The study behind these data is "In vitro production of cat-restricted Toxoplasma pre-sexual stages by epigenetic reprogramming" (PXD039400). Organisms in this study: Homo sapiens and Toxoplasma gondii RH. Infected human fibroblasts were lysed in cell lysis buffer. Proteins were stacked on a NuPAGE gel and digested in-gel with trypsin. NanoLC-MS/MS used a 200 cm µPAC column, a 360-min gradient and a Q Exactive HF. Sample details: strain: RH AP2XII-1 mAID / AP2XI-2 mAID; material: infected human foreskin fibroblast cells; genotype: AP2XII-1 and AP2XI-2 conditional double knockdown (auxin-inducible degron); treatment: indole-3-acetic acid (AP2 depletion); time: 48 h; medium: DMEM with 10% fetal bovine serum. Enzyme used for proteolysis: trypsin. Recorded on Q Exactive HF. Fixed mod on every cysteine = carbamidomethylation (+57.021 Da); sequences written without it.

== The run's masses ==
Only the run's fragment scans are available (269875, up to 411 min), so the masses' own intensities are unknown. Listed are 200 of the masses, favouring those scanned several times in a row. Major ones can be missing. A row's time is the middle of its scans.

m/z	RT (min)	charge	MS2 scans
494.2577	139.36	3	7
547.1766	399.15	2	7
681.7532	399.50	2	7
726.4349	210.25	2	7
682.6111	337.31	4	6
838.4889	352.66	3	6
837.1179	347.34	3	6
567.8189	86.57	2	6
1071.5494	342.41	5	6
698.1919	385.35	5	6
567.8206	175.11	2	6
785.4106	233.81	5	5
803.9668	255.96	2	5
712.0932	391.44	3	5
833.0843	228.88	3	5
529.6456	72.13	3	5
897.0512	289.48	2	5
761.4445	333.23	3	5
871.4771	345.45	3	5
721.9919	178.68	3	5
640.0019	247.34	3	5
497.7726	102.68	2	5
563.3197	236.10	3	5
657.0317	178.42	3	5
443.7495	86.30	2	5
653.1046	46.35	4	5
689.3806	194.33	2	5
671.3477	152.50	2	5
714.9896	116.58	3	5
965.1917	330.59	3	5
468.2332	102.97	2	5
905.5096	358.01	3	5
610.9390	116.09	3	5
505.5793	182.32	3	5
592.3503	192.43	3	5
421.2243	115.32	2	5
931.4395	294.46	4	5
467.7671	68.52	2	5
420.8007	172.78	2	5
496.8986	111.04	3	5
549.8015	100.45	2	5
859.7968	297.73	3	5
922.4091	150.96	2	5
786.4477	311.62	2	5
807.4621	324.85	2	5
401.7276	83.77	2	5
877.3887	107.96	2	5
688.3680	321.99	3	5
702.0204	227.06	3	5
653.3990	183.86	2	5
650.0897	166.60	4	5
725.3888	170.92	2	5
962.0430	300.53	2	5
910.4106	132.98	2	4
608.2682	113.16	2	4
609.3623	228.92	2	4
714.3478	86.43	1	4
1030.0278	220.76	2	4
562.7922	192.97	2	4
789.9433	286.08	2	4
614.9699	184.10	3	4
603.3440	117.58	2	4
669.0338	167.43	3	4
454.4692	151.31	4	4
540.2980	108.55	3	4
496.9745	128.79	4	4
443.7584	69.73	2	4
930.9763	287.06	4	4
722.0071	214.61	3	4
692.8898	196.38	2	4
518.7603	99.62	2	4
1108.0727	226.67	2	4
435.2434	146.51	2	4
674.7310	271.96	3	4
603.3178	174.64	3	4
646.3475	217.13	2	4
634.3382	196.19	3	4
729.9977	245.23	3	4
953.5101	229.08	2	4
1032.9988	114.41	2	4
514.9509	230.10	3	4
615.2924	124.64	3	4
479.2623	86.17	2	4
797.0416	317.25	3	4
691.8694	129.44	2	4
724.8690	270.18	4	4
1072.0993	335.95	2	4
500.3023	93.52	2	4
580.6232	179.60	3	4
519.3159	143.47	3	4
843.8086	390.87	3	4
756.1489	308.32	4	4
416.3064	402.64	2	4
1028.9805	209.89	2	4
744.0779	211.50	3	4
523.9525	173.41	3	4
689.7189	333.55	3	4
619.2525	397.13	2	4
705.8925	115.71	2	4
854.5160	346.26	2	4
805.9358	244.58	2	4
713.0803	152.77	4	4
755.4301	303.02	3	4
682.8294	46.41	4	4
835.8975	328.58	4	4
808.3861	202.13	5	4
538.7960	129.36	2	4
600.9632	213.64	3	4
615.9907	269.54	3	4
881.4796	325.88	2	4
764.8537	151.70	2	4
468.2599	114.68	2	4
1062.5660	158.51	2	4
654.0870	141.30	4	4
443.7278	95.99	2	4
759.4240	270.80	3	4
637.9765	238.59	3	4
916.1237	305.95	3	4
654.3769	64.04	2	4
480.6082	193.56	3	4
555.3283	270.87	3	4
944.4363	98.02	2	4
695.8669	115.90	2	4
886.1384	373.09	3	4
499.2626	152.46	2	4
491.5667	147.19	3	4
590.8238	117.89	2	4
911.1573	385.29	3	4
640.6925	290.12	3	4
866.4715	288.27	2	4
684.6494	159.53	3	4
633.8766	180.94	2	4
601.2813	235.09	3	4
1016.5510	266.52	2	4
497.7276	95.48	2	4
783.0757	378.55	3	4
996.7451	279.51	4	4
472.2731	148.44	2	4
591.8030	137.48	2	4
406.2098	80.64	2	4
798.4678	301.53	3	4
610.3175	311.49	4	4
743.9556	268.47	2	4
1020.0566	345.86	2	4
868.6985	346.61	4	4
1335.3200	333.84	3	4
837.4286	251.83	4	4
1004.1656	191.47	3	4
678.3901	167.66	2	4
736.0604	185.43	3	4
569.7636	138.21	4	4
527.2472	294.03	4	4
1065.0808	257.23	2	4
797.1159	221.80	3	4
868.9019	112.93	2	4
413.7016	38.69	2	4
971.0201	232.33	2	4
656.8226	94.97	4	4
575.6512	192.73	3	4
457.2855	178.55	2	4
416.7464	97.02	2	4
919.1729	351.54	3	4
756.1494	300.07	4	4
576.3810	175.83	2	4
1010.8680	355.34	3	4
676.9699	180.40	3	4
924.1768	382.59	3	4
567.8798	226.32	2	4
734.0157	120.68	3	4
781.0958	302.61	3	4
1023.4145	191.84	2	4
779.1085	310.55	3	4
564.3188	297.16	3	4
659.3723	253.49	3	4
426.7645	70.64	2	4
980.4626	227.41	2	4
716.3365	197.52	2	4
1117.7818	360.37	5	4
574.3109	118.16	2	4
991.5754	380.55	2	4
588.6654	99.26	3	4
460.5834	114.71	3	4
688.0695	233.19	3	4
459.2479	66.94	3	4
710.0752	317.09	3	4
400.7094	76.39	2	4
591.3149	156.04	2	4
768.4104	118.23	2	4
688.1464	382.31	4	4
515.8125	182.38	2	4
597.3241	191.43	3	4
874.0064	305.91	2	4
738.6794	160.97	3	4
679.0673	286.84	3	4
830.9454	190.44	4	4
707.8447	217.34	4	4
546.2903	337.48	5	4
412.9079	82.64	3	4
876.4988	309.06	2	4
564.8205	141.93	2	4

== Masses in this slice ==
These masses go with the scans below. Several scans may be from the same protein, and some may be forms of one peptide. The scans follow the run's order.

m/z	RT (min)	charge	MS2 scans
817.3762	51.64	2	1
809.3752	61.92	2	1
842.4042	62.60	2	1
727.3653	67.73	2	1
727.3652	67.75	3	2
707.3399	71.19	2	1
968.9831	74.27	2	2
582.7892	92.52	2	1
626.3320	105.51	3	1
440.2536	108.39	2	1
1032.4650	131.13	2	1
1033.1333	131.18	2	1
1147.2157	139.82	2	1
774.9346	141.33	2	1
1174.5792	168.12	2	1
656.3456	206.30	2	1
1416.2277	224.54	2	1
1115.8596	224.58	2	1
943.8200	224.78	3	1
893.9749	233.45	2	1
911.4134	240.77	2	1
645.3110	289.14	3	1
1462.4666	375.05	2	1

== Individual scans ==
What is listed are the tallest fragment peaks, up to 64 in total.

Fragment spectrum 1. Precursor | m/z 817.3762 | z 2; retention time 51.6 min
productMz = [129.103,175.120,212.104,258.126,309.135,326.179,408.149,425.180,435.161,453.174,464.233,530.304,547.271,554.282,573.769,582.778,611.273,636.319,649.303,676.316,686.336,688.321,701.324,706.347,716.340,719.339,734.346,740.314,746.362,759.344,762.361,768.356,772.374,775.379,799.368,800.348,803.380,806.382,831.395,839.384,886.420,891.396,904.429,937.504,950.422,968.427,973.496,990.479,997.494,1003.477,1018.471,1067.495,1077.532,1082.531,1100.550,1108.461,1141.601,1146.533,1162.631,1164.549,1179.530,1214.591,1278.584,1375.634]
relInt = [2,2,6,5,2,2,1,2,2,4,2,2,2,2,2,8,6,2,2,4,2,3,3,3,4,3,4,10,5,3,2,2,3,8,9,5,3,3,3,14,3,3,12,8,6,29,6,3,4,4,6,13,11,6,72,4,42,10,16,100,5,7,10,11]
Top candidate: GSNPNPVEVEM(ox)STEK
ID confidence: confident
Fragment ions: y10 1164.549 | y10-CH4SO 1100.550 | y8 968.427 | y7 839.384 | y9 1067.495 | y8-CH4SO 904.429 | y12 1375.634 | y11 1278.584 | y6 740.314 | y10-H2O 1146.533 | y10 2+ 582.778 | y11-CH4SO 1214.591 | int(NP) 212.104 | y5 611.273 | y8-H2O 950.422 | y6-CH4SO 676.316 | b5-NH3 453.174 | y12 2+ 688.321 | y1-H2O 129.103 | y10-H2O 2+ 573.769 | y5-CH4SO 547.271 | y4 464.233 | int(PVEVE) 554.282

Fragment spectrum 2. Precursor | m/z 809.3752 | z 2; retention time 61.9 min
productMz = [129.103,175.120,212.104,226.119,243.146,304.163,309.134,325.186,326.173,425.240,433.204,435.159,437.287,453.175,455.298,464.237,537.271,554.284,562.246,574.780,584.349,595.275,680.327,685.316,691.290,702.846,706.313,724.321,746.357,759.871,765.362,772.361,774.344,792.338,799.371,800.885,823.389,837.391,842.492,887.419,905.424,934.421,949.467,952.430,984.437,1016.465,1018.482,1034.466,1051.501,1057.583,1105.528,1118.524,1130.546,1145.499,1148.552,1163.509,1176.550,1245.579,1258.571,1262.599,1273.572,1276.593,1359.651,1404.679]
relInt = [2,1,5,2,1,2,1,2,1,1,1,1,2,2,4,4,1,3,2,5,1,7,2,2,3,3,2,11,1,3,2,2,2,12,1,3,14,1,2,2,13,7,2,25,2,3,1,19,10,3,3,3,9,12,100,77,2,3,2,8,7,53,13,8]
Against scan 1, the neutral mass is about 16.00 Da lighter. Shared peaks include scan 1's y4. Shifted by that mass: that scan's y5 to 595.275, y6 to 724.321, y7 to 823.389, y8 to 952.430, y9 to 1051.501.
Top candidate: GSNPNPVEVEMSTEK
ID confidence: confident
Fragment ions: y10 1148.552 | y8 952.430 | y9-NH3 1034.466 | y7 823.389 | y12 1359.651 | y6 724.321 | y9 1051.501 | y10-H2O 1130.546 | y11 1262.599 | y5 595.275 | y8-H2O 934.421 | y10 2+ 574.780 | int(NP) 212.104 | y4 464.237 | int(PVEVE) 554.284 | y11-NH3 1245.579 | y6-H2O 706.313 | y12 2+ 680.327 | b5-NH3 453.175 | y1-H2O 129.103 | int(PVEV) 425.240 | int(PVE) 326.173 | int(PNPVE) 537.271

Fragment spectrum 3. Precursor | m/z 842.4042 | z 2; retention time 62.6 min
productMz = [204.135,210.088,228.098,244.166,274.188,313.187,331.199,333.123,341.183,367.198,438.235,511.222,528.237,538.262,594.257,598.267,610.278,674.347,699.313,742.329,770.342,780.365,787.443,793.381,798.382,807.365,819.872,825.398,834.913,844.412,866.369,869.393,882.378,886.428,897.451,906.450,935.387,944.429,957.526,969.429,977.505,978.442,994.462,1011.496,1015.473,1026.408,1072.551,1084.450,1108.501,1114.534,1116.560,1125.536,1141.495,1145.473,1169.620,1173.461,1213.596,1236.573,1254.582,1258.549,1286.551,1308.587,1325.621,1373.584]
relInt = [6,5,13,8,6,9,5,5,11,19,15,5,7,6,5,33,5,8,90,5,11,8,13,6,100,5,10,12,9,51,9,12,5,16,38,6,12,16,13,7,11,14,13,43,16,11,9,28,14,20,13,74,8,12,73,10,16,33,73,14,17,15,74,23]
Top candidate: ASSLAENNVVTCAYGK
ID confidence: confident
Fragment ions: y7 798.382 | y6 699.313 | y12 1325.621 | y10 1125.536 | y11 1254.582 | y9 1011.496 | y8 897.451 | y5 598.267 | y11-H2O 1236.573 | y3 367.198 | b9 886.428 | y4 438.235 | y12-NH3 1308.587 | y10-NH3 1108.501 | y9-NH3 994.462 | b3-H2O 228.098 | b9-NH3 869.393 | b4-H2O 341.183 | int(NVV) 313.187 | y7-H2O 780.365 | y2 204.135 | int(TCA) 333.123

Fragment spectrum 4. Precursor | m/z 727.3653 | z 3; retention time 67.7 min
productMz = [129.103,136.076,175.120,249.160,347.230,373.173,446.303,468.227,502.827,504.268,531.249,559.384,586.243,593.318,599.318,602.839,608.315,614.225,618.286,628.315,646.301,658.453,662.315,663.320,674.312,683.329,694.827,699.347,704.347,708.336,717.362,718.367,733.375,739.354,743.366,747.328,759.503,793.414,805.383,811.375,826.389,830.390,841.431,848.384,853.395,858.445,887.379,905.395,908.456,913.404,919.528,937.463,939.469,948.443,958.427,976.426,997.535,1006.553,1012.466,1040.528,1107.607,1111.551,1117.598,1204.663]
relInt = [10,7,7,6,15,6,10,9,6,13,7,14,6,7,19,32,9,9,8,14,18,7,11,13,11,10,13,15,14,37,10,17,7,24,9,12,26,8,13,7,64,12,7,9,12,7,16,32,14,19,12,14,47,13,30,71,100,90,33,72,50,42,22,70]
Top candidate: DKESGTETGAPTSCTVLVTVK
ID confidence: confident
Fragment ions: y9 1006.553 | b10 976.426 | y11 1204.663 | y10 1107.607 | y11 2+ 602.839 | b9 905.395 | b10-H2O 958.427 | y7 759.503 | b9-H2O 887.379 | y3 347.230 | y5 559.384 | y8 919.528 | b7 747.328 | y1-H2O 129.103 | y4 446.303 | y6 658.453 | b3 373.173
Probable second peptide in the scan: AGAGSATLSMAYAGAR [z=2] - y1 175.120 | y6 608.315 | y7 739.354 | y8 826.389 | y10 1040.528

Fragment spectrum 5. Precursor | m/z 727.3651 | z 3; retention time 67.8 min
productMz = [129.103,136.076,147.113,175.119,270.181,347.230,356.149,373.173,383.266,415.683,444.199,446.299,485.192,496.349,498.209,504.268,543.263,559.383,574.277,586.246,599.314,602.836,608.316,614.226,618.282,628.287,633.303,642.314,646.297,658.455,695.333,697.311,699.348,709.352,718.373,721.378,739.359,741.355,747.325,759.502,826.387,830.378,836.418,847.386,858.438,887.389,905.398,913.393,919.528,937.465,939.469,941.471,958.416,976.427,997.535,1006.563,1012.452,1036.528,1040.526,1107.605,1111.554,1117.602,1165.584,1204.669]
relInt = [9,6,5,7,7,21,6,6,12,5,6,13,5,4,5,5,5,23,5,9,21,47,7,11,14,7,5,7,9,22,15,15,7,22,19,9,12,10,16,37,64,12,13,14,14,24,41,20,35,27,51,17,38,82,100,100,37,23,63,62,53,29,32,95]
The same precursor as scan 4 and at about the same time. Shared peaks include scan 4's y5, y6, y7, y8, y9, y10, y11 and y11 2+.
Top candidate: DKESGTETGAPTSCTVLVTVK
ID confidence: confident
Fragment ions: y9 1006.563 | y11 1204.669 | b10 976.427 | y10 1107.605 | y11 2+ 602.836 | b9 905.398 | b10-H2O 958.416 | y7 759.502 | y8 919.528 | y5 559.383 | y6 658.455 | y3 347.230 | b7 747.325 | b6 618.282 | y4 446.299 | y1-H2O 129.103 | b3 373.173 | b9-H2O 2+ 444.199 | b3-NH3 356.149 | b8-H2O 2+ 415.683 | y1 147.113
Probable second peptide in the scan: AGAGSATLSMAYAGAR [z=2] - y1 175.119 | y6 608.316 | y7 739.359 | y8 826.387 | y9 939.469 | y10 1040.526 | y11 1111.554

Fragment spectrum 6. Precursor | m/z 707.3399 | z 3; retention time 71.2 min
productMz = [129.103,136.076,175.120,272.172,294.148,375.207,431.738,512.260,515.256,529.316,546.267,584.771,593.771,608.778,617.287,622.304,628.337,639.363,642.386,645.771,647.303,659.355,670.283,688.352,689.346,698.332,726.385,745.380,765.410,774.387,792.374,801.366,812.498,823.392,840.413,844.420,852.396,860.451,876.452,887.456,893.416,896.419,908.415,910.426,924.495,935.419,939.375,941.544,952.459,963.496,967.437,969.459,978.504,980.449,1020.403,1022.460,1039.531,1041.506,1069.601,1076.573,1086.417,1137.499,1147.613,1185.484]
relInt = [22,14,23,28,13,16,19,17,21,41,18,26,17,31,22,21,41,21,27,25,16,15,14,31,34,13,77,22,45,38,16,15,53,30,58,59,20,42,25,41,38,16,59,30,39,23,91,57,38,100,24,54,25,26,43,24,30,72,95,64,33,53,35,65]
Top candidate: ASHSTDAGPDLVENPPEIDR
ID confidence: probable
Fragment ions: b10 939.375 | y6 726.385 | y7 840.413 | y8 969.459 | y12-H2O 2+ 688.352 | y7-NH3 823.392 | y1 175.120 | b7 670.283

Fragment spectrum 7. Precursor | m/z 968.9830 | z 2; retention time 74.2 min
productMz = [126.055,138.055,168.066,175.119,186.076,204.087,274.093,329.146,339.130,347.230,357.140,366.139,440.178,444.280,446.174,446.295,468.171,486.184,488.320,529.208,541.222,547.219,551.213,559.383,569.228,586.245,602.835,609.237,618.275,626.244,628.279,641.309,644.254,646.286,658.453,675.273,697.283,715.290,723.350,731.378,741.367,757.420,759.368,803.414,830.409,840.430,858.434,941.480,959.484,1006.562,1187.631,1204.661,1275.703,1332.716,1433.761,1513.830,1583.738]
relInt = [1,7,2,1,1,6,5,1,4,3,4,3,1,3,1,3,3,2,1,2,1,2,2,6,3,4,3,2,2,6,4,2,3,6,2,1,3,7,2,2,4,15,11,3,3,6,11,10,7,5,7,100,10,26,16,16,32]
Relative to scan 5, this peptide measures about 243.12 Da lighter. Shared peaks include scan 5's y3, y4, y5, y6, y9, y11 and y11 2+.
Top candidate: ESGTETGAPTSCTVLVTVK
ID confidence: confident
Fragment ions: y11 1204.661 | y13 1332.716 | y14 1433.761 | y12 1275.703 | b8-H2O 715.290 | y11-NH3 1187.631 | int(PTSCTV) 646.286 | y5 559.383 | y9 1006.562 | b4-H2O 357.140 | y3 347.230 | b7-H2O 644.254 | y11 2+ 602.835 | y4 446.295 | int(PTSCT) 547.219 | y6 658.453 | b5-H2O 486.184 | int(PTSC) 446.174

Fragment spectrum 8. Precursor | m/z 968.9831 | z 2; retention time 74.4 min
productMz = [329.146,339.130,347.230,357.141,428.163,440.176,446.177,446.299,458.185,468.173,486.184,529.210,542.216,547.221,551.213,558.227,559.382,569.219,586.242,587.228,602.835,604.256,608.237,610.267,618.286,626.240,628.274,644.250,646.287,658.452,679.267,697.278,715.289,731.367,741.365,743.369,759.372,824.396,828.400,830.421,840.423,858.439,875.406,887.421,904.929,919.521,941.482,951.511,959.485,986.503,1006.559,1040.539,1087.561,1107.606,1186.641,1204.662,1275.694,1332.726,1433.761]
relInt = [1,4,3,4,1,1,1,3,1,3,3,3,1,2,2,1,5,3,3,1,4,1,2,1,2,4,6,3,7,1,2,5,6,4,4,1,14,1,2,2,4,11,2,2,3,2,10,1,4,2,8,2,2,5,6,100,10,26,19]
Same precursor as scan 7 and at about the same time. Shared peaks include that scan's y5, y6, y9, y11, y11 2+, y12, y13 and y14.
Top candidate: ESGTETGAPTSCTVLVTVK
ID confidence: confident
Fragment ions: y11 1204.662 | y13 1332.726 | y14 1433.761 | y12 1275.694 | y9 1006.559 | int(PTSCTV) 646.287 | b8-H2O 715.289 | y11-H2O 1186.641 | y10 1107.606 | y5 559.382 | b4-H2O 357.141 | y11 2+ 602.835 | b7-H2O 644.250 | y3 347.230 | y4 446.299 | b5-H2O 486.184 | int(PTSCT) 547.221 | y8 919.521 | y6 658.452 | b6-H2O 587.228

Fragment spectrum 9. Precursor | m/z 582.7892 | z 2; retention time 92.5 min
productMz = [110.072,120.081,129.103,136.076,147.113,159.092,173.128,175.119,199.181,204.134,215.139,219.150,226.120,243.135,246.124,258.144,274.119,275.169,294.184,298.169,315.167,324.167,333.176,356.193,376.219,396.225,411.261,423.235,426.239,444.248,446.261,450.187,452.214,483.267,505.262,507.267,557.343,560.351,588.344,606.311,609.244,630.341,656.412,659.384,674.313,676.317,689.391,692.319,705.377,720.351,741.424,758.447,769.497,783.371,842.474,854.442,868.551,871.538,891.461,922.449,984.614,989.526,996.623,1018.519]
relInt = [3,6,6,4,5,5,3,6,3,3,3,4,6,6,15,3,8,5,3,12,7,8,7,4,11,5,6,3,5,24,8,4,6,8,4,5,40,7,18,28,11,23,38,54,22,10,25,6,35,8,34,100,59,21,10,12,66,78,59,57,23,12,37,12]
Top candidate: SWWVTETQK
ID confidence: confident
Fragment ions: y7 891.461 | y6 705.377 | y5 606.311 | a2 246.124 | y3 376.219 | b2 274.119 | y1-H2O 129.103 | W immonium 159.092 | y2 275.169 | y1 147.113 | y4 505.262 | y2-NH3 258.144
Probable second peptide in the scan: APQVLVLAPTR [z=2] - y1 175.119 | b4 396.225 | y5 557.343 | y6 656.412 | y7 769.497 | y9 996.623

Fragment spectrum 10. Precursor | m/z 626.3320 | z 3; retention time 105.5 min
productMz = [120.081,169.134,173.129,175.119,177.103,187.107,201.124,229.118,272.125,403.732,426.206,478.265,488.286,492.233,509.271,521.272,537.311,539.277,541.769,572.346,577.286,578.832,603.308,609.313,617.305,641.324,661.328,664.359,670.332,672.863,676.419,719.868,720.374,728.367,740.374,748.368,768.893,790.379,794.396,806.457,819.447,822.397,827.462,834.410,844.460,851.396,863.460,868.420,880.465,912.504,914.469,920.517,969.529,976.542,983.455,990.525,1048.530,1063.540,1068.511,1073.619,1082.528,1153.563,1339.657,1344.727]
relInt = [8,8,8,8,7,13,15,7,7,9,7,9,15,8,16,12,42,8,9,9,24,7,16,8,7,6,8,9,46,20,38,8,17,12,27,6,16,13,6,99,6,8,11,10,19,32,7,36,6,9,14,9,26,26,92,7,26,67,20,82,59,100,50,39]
Top candidate: EVLPVSVAVDQHDEAIR
ID confidence: confident
Fragment ions: y10 1153.563 | y8 983.455 | y9 1082.528 | y12 1339.657 | y12 2+ 670.332 | y7 868.420 | y7-NH3 851.396 | y6 740.374 | y10 2+ 577.286 | y5 603.308 | y4 488.286 | a2 201.124 | int(VS) 187.107 | y9 2+ 541.769 | y13 2+ 719.868 | y1 175.119 | y8 2+ 492.233 | y12-H2O 2+ 661.328 | y7-NH3 2+ 426.206 | b2 229.118

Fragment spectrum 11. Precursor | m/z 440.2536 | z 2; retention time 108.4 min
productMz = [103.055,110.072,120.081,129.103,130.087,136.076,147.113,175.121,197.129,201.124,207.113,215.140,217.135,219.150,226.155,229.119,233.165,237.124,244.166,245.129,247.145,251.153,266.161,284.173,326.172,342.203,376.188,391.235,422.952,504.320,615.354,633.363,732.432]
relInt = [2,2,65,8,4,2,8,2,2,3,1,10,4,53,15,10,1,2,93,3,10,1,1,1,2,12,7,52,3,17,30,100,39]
Top candidate: FVEIFPK
ID confidence: confident
Fragment ions: y5 633.363 | y2 244.166 | F immonium 120.081 | a2 219.150 | y3 391.235 | y6 732.432 | y5-H2O 615.354 | y4 504.320 | y2-H2O 226.155 | int(VEI) 342.203 | b2 247.145 | int(VE) 229.119 | y1-H2O 129.103 | y1 147.113 | b3 376.188 | int(FP-CO) 217.135 | y1-NH3 130.087 | int(FP) 245.129 | int(VE-CO) 201.124

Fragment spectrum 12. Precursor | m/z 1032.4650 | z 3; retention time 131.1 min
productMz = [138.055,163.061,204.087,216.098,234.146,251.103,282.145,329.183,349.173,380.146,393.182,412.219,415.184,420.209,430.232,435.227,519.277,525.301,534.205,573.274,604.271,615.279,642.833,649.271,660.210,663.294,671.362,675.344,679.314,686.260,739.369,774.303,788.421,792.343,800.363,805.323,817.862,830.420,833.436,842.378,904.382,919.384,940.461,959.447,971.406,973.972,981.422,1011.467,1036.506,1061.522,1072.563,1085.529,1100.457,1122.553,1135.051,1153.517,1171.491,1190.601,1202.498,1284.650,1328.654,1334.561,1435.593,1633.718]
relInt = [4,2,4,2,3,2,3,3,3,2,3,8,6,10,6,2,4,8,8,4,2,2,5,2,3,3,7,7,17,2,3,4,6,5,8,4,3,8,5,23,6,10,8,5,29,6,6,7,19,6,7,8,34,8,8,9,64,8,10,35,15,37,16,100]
Top candidate: NTLTINCGSDGSLQPTTYAEEYCVADSK as its M+1 isotope
ID confidence: confident
Fragment ions: y14 1633.718 | y10 1171.491 | y11 1334.561 | y9 1100.457 | y8 971.406 | y7 842.378 | y6 679.314 | y12 1435.593 | y4 420.209 | b12-H2O 1202.498 | b4-H2O 412.219 | b7-NH3 800.363 | b5-H2O 525.301 | b4 430.232 | y5 519.277 | y3 349.173 | y2 234.146 | b3 329.183 | b2 216.098

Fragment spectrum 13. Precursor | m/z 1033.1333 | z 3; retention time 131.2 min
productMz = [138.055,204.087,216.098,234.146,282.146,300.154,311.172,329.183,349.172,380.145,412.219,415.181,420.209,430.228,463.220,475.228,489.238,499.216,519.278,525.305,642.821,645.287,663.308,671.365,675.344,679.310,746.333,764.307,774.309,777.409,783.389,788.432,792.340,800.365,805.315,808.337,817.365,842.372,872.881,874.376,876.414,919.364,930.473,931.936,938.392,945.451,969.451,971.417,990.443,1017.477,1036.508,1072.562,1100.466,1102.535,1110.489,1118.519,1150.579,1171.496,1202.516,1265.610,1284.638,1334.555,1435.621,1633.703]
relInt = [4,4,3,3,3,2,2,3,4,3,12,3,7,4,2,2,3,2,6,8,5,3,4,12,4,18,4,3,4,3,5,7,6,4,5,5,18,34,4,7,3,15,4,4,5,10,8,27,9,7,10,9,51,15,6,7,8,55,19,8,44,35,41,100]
Top candidate: NTLTINCGSDGSLQPTTYAEEYCVADSK as its M+3 isotope
ID confidence: confident
Fragment ions: y14 1633.703 | y10 1171.496 | y9 1100.466 | y12 1435.621 | y11 1334.555 | y7 842.372 | y8 971.417 | b12-H2O 1202.516 | y6 679.310 | y14 2+ 817.365 | b4-H2O 412.219 | b5-H2O 525.305 | y4 420.209 | y5 519.278 | y15-NH3 2+ 872.881 | b4 430.228 | b7-NH3 800.365 | y3 349.172 | int(PTT-H2O) 282.146 | b3 329.183 | y2 234.146 | b2 216.098 | int(PTTY) 463.220 | int(PTT) 300.154 | b3-H2O 311.172

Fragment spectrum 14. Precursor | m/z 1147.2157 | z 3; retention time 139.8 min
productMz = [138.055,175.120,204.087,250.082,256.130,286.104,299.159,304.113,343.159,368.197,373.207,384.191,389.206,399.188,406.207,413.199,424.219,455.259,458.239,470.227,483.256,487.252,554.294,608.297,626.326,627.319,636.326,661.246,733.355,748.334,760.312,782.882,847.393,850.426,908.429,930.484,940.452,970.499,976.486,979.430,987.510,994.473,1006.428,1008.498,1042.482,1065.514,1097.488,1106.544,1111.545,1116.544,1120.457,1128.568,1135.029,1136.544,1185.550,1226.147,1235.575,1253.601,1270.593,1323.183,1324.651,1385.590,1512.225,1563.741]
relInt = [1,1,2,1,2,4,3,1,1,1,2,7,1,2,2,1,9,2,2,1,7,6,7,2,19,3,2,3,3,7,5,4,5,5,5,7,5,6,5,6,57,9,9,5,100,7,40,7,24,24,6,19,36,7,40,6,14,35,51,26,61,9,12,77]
Top candidate: ESSLPSAQVAVTGQPGDDEFVAHEGPETSEVLR as its M+1 isotope
ID confidence: likely
Not ruled out: ESSLPSAQ(deam)VAVTGQPGDDEFVAHEGPETSEVLR - unlikely
Either deamidation, or the instrument picked a heavier isotope.
Fragment ions (first sequence): y19 2+ 1042.482 | y12 1324.651 | y9 987.510 | y24 2+ 1270.593 | y20-H2O 2+ 1097.488 | y22 2+ 1185.550 | y21 2+ 1135.029 | y11 1253.601 | y10 1116.544 | int(PSAQV) 483.256 | int(PSAQ) 384.191 | int(PSAQVA) 554.294 | y8 930.484 | b10 970.499 | y15 2+ 850.426 | b3-H2O 286.104 | y11 2+ 627.319 | int(PGDDEF) 661.246 | b4-H2O 399.188 | int(PSA) 256.130 | y1 175.120 | b3 304.113

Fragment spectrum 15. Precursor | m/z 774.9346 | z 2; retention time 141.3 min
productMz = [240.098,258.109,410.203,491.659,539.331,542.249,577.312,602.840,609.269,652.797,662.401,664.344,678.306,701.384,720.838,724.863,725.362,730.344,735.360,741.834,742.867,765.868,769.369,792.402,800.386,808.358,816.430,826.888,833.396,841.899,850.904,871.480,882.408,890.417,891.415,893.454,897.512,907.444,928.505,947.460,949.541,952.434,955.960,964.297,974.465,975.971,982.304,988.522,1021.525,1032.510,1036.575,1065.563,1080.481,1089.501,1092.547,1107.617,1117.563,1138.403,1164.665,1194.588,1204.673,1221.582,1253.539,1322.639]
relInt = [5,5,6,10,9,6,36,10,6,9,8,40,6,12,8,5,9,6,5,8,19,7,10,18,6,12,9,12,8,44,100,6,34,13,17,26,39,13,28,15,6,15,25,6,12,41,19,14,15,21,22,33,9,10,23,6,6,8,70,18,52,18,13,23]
Top candidate: SPSLPAVPVEGLPGTK
ID confidence: possible
Fragment ions: y12 1164.665 | y9 897.512 | y7 701.384

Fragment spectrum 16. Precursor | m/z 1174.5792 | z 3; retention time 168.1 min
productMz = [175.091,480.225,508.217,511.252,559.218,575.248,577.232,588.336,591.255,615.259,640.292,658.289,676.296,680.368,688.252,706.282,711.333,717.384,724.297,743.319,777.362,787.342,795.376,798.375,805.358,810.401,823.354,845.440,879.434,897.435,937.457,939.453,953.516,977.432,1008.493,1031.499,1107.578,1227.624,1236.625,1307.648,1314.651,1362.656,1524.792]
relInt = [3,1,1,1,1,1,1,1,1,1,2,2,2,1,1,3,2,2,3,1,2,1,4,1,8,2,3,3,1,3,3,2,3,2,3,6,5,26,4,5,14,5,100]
Top candidate: not identified

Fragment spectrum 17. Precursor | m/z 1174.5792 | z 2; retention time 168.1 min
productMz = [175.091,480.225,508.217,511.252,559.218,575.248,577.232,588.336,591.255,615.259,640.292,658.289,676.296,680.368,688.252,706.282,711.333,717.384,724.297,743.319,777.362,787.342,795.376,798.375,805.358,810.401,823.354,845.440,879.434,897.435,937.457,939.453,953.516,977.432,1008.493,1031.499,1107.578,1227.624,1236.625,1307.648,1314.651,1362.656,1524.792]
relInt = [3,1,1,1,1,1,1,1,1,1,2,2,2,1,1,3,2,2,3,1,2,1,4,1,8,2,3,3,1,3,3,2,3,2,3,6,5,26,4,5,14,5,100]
Top candidate: no peptide assigned

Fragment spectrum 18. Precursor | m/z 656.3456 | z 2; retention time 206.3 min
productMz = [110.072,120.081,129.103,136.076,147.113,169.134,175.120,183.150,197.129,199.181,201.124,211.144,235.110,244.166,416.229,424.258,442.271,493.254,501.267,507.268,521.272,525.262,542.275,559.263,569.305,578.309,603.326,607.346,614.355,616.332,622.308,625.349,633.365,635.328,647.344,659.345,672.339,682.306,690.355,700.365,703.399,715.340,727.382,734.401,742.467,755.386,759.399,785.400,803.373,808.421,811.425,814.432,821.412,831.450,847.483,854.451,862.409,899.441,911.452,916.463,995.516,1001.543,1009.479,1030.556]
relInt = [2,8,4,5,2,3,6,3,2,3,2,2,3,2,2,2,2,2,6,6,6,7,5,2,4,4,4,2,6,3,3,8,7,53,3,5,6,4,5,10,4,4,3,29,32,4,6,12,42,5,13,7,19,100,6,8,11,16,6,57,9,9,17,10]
Top candidate: unknown

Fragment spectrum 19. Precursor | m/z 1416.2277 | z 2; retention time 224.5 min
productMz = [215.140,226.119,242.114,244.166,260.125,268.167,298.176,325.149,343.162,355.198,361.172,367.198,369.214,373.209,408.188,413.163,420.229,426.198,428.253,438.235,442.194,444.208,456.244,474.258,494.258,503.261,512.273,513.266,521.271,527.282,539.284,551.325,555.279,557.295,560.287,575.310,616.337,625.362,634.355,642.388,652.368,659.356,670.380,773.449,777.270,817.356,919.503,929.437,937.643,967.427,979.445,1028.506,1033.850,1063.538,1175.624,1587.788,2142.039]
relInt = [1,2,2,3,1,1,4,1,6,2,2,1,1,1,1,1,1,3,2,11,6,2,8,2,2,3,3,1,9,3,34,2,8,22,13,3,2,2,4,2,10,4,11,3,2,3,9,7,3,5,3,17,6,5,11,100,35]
Top candidate: TSATLTIPQTDLPEADQQFLVGCVPK as its M+2 isotope
ID confidence: probable
Fragment ions: y14 1587.788 | y19 2142.039 | b6-H2O 557.295 | y5 560.287 | b7-H2O 670.380 | y10 1175.624 | y8 919.503 | b5-H2O 456.244 | int(PQTDL) 555.279 | int(PQTD) 442.194 | b4-H2O 343.162 | y6 659.356 | y2 244.166 | b6 575.310 | y4 503.261 | b4 361.172 | b5 474.258 | int(PQ) 226.119 | b3-H2O 242.114 | b3 260.125 | int(TL) 215.140 | int(SATL) 373.209

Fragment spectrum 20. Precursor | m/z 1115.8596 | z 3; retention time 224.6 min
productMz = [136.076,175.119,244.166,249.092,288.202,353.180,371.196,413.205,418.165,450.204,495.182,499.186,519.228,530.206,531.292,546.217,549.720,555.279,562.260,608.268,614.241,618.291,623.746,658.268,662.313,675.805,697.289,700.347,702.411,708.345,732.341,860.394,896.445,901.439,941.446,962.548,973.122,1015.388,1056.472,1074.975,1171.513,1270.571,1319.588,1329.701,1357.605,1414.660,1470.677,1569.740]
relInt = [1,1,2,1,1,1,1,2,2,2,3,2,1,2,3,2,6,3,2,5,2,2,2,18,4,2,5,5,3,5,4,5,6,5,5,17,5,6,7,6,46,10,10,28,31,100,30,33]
Top candidate: M(ox)TATFECSATQALSISTIPTNIEQNVCDPK as its M+2 isotope
ID confidence: probable
Fragment ions: y12 1414.660 | b9 1015.388 | b6 697.289 | y7 860.394 | y6 732.341 | int(PTNIE) 555.279 | y2 244.166 | y5 618.291 | y4 519.228 | int(IEQ) 371.196 | b2 249.092 | int(IEQ-H2O) 353.180

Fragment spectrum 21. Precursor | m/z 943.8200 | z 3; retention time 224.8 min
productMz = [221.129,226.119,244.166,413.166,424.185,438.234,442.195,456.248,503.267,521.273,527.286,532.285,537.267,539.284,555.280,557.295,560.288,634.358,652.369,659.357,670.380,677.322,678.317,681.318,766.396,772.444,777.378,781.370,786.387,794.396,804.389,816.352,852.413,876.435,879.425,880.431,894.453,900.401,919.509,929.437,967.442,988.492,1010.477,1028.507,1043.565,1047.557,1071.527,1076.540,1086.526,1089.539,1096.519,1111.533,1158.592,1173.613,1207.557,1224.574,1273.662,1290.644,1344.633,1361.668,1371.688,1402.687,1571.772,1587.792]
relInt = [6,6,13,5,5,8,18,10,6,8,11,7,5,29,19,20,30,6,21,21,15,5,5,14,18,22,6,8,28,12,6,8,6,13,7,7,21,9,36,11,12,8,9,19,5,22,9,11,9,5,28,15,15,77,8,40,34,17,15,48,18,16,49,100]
Top candidate: TSATLTIPQTDLPEADQQFLVGCVPK
ID confidence: probable
Fragment ions: y14 1587.792 | y8 919.509 | y5 560.288 | y7 772.444 | y9 1047.557 | y6 659.357 | b6-H2O 557.295 | int(PQTDL) 555.280 | int(PQTD) 442.195 | y11 1290.644 | b7-H2O 670.380 | y10-NH3 1158.592 | y2 244.166 | y14 2+ 794.396 | b5-H2O 456.248 | y19 2+ 1071.527 | y4 503.267 | int(PEAD) 413.166

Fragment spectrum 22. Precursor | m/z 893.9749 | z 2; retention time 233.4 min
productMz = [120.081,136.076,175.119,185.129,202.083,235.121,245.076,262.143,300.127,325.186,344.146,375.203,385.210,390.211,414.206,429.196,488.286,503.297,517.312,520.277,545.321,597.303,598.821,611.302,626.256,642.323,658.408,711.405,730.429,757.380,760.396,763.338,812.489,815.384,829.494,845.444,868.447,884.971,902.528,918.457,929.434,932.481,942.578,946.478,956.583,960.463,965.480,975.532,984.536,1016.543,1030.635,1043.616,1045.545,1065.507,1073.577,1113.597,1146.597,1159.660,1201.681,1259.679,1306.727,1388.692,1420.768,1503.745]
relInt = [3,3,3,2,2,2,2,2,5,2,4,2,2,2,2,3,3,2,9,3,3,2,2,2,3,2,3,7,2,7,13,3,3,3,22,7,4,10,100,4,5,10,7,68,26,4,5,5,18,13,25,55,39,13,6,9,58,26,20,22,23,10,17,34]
Top candidate: AIVDELTVWQDTLQR
ID confidence: confident
Fragment ions: y7 946.478 | y9 1146.597 | y8 1045.545 | y12 1503.745 | y10 1259.679 | y6 760.396 | p-H2O 2+ 884.971 | y4 517.312 | int(VDE) 344.146 | y1 175.119 | b2 185.129

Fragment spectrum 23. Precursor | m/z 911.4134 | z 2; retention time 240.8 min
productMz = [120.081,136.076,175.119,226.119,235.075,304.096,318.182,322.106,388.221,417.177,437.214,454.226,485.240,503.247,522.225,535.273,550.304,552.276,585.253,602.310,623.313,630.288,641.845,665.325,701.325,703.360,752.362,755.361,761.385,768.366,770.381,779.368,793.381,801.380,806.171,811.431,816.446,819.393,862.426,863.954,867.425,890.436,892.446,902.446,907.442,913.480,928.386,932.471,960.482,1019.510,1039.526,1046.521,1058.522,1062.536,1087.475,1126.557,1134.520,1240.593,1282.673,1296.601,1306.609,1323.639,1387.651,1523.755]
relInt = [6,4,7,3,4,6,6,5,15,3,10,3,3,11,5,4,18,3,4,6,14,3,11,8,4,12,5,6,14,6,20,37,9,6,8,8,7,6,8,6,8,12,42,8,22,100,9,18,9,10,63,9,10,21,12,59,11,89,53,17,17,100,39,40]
Top candidate: SM(ox)SIM(ox)NSFINDIFDR
ID confidence: confident
Fragment ions: y11-CH4SO 1323.639 | y10 1240.593 | y8 1039.526 | y9 1126.557 | y7 892.446 | y13-CH4SO 1523.755 | y11 1387.651 | y6 779.368 | y4 550.304 | y3 437.214 | y5 665.325 | y1 175.119 | F immonium 120.081 | b3-H2O 304.096 | b3 322.106 | b2 235.075 | b4-H2O 417.177

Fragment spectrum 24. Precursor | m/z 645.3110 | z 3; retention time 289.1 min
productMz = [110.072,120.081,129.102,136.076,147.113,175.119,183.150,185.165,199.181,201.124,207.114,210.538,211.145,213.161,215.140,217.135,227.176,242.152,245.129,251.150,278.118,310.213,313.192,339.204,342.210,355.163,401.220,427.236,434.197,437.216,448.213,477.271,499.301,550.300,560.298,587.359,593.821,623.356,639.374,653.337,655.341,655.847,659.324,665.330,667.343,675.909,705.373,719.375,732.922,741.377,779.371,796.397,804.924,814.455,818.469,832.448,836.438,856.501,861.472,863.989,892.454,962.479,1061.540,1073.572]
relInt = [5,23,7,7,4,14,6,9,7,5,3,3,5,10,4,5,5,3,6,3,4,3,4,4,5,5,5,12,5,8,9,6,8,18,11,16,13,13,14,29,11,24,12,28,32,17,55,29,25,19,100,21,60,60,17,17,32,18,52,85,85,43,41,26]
Compared with scan 23, the neutral mass is about 112.10 Da heavier. Shared peaks include scan 23's y1, y3, y4, y5, y6 and y7.
Top candidate: KSMSIM(ox)NSFINDIFDR
ID confidence: possible
Not ruled out: KSM(ox)SIMNSFINDIFDR - unlikely
The doubt is over which residue is modified.
Fragment ions (first sequence): y6 779.371 | y7 892.454 | y5 665.330 | F immonium 120.081 | y4 550.300 | y1 175.119 | y3 437.216

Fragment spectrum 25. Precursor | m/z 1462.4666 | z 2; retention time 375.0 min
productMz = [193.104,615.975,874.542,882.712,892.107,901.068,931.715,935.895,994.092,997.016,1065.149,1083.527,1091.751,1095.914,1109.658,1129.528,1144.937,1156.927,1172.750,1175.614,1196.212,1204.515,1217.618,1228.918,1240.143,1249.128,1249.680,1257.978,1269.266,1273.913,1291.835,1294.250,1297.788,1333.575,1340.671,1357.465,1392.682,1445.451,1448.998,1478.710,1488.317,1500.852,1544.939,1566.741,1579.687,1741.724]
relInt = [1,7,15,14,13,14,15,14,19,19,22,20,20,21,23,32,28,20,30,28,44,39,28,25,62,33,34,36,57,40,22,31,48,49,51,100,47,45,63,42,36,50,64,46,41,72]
Top candidate: unidentified

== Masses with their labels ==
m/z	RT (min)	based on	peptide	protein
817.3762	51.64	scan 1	GSNPNPVEVEM(ox)STEK	SAG-related sequence SRS16C (O15713)
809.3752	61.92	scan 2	GSNPNPVEVEMSTEK	SAG-related sequence SRS16C (O15713)
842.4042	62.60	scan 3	ASSLAENNVVTCAYGK	SAG-related sequence SRS16C (O15713)
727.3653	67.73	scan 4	DKESGTETGAPTSCTVLVTVK	SAG-related sequence SRS16C (O15713)
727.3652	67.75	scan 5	DKESGTETGAPTSCTVLVTVK	SAG-related sequence SRS16C (O15713)
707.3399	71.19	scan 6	ASHSTDAGPDLVENPPEIDR	Uncharacterized protein (A0A7J6KE36)
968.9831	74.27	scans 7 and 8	ESGTETGAPTSCTVLVTVK	SAG-related sequence SRS16C (O15713)
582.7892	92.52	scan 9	SWWVTETQK	SAG-related sequence SRS16C (O15713)
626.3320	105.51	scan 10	EVLPVSVAVDQHDEAIR	Uncharacterized protein (A0A7J6KE36)
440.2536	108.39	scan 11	FVEIFPK	SAG-related sequence SRS16C (O15713)
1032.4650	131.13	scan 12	NTLTINCGSDGSLQPTTYAEEYCVADSK as its M+1 isotope	SAG-related sequence SRS16C (O15713)
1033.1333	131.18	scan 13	NTLTINCGSDGSLQPTTYAEEYCVADSK as its M+3 isotope	SAG-related sequence SRS16C (O15713)
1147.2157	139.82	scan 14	ESSLPSAQVAVTGQPGDDEFVAHEGPETSEVLR as its M+1 isotope (uncertain)	Uncharacterized protein (A0A7J6KE36)
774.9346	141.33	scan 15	SPSLPAVPVEGLPGTK (uncertain)	Uncharacterized protein (A0A7J6KE36), if the peptide is right
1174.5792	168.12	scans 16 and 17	unknown	-
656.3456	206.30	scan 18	unknown	-
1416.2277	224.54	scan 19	TSATLTIPQTDLPEADQQFLVGCVPK as its M+2 isotope	SAG-related sequence SRS16C (O15713)
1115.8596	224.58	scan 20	M(ox)TATFECSATQALSISTIPTNIEQNVCDPK as its M+2 isotope	SAG-related sequence SRS16C (O15713)
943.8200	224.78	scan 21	TSATLTIPQTDLPEADQQFLVGCVPK	SAG-related sequence SRS16C (O15713)
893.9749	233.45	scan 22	AIVDELTVWQDTLQR	Uncharacterized protein (A0A7J6KE36)
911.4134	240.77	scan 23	SM(ox)SIM(ox)NSFINDIFDR	Histone H2B (A0A0F7UNS9)
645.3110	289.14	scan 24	KSMSIM(ox)NSFINDIFDR (site uncertain)	Histone H2B (A0A0F7UNS9)
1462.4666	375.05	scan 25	unknown	-

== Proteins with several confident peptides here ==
- Scans 1, 2, 3, 4, 5, 7, 8, 9, 11, 12, 13, 19, 20 and 21: 9 peptides of SAG-related sequence SRS16C (TGRH88_006930, O15713, Toxoplasma gondii). These scans cover residues 94-123, 219-277, 287-293, 297-305, 307-332 and 342-362 of its 398 residues.
- Scans 6, 10, 14 and 22: 4 peptides of Uncharacterized protein (TGRH88_008580, A0A7J6KE36, Toxoplasma gondii). These scans cover residues 380-394, 549-601 and 681-697 of its 982 residues. Scan 15 may belong here too.
- Scans 23 and 24: 2 peptides of Histone H2B (BN1205_038620, A0A0F7UNS9, Toxoplasma gondii). These scans cover residues 54-69 of its 123 residues.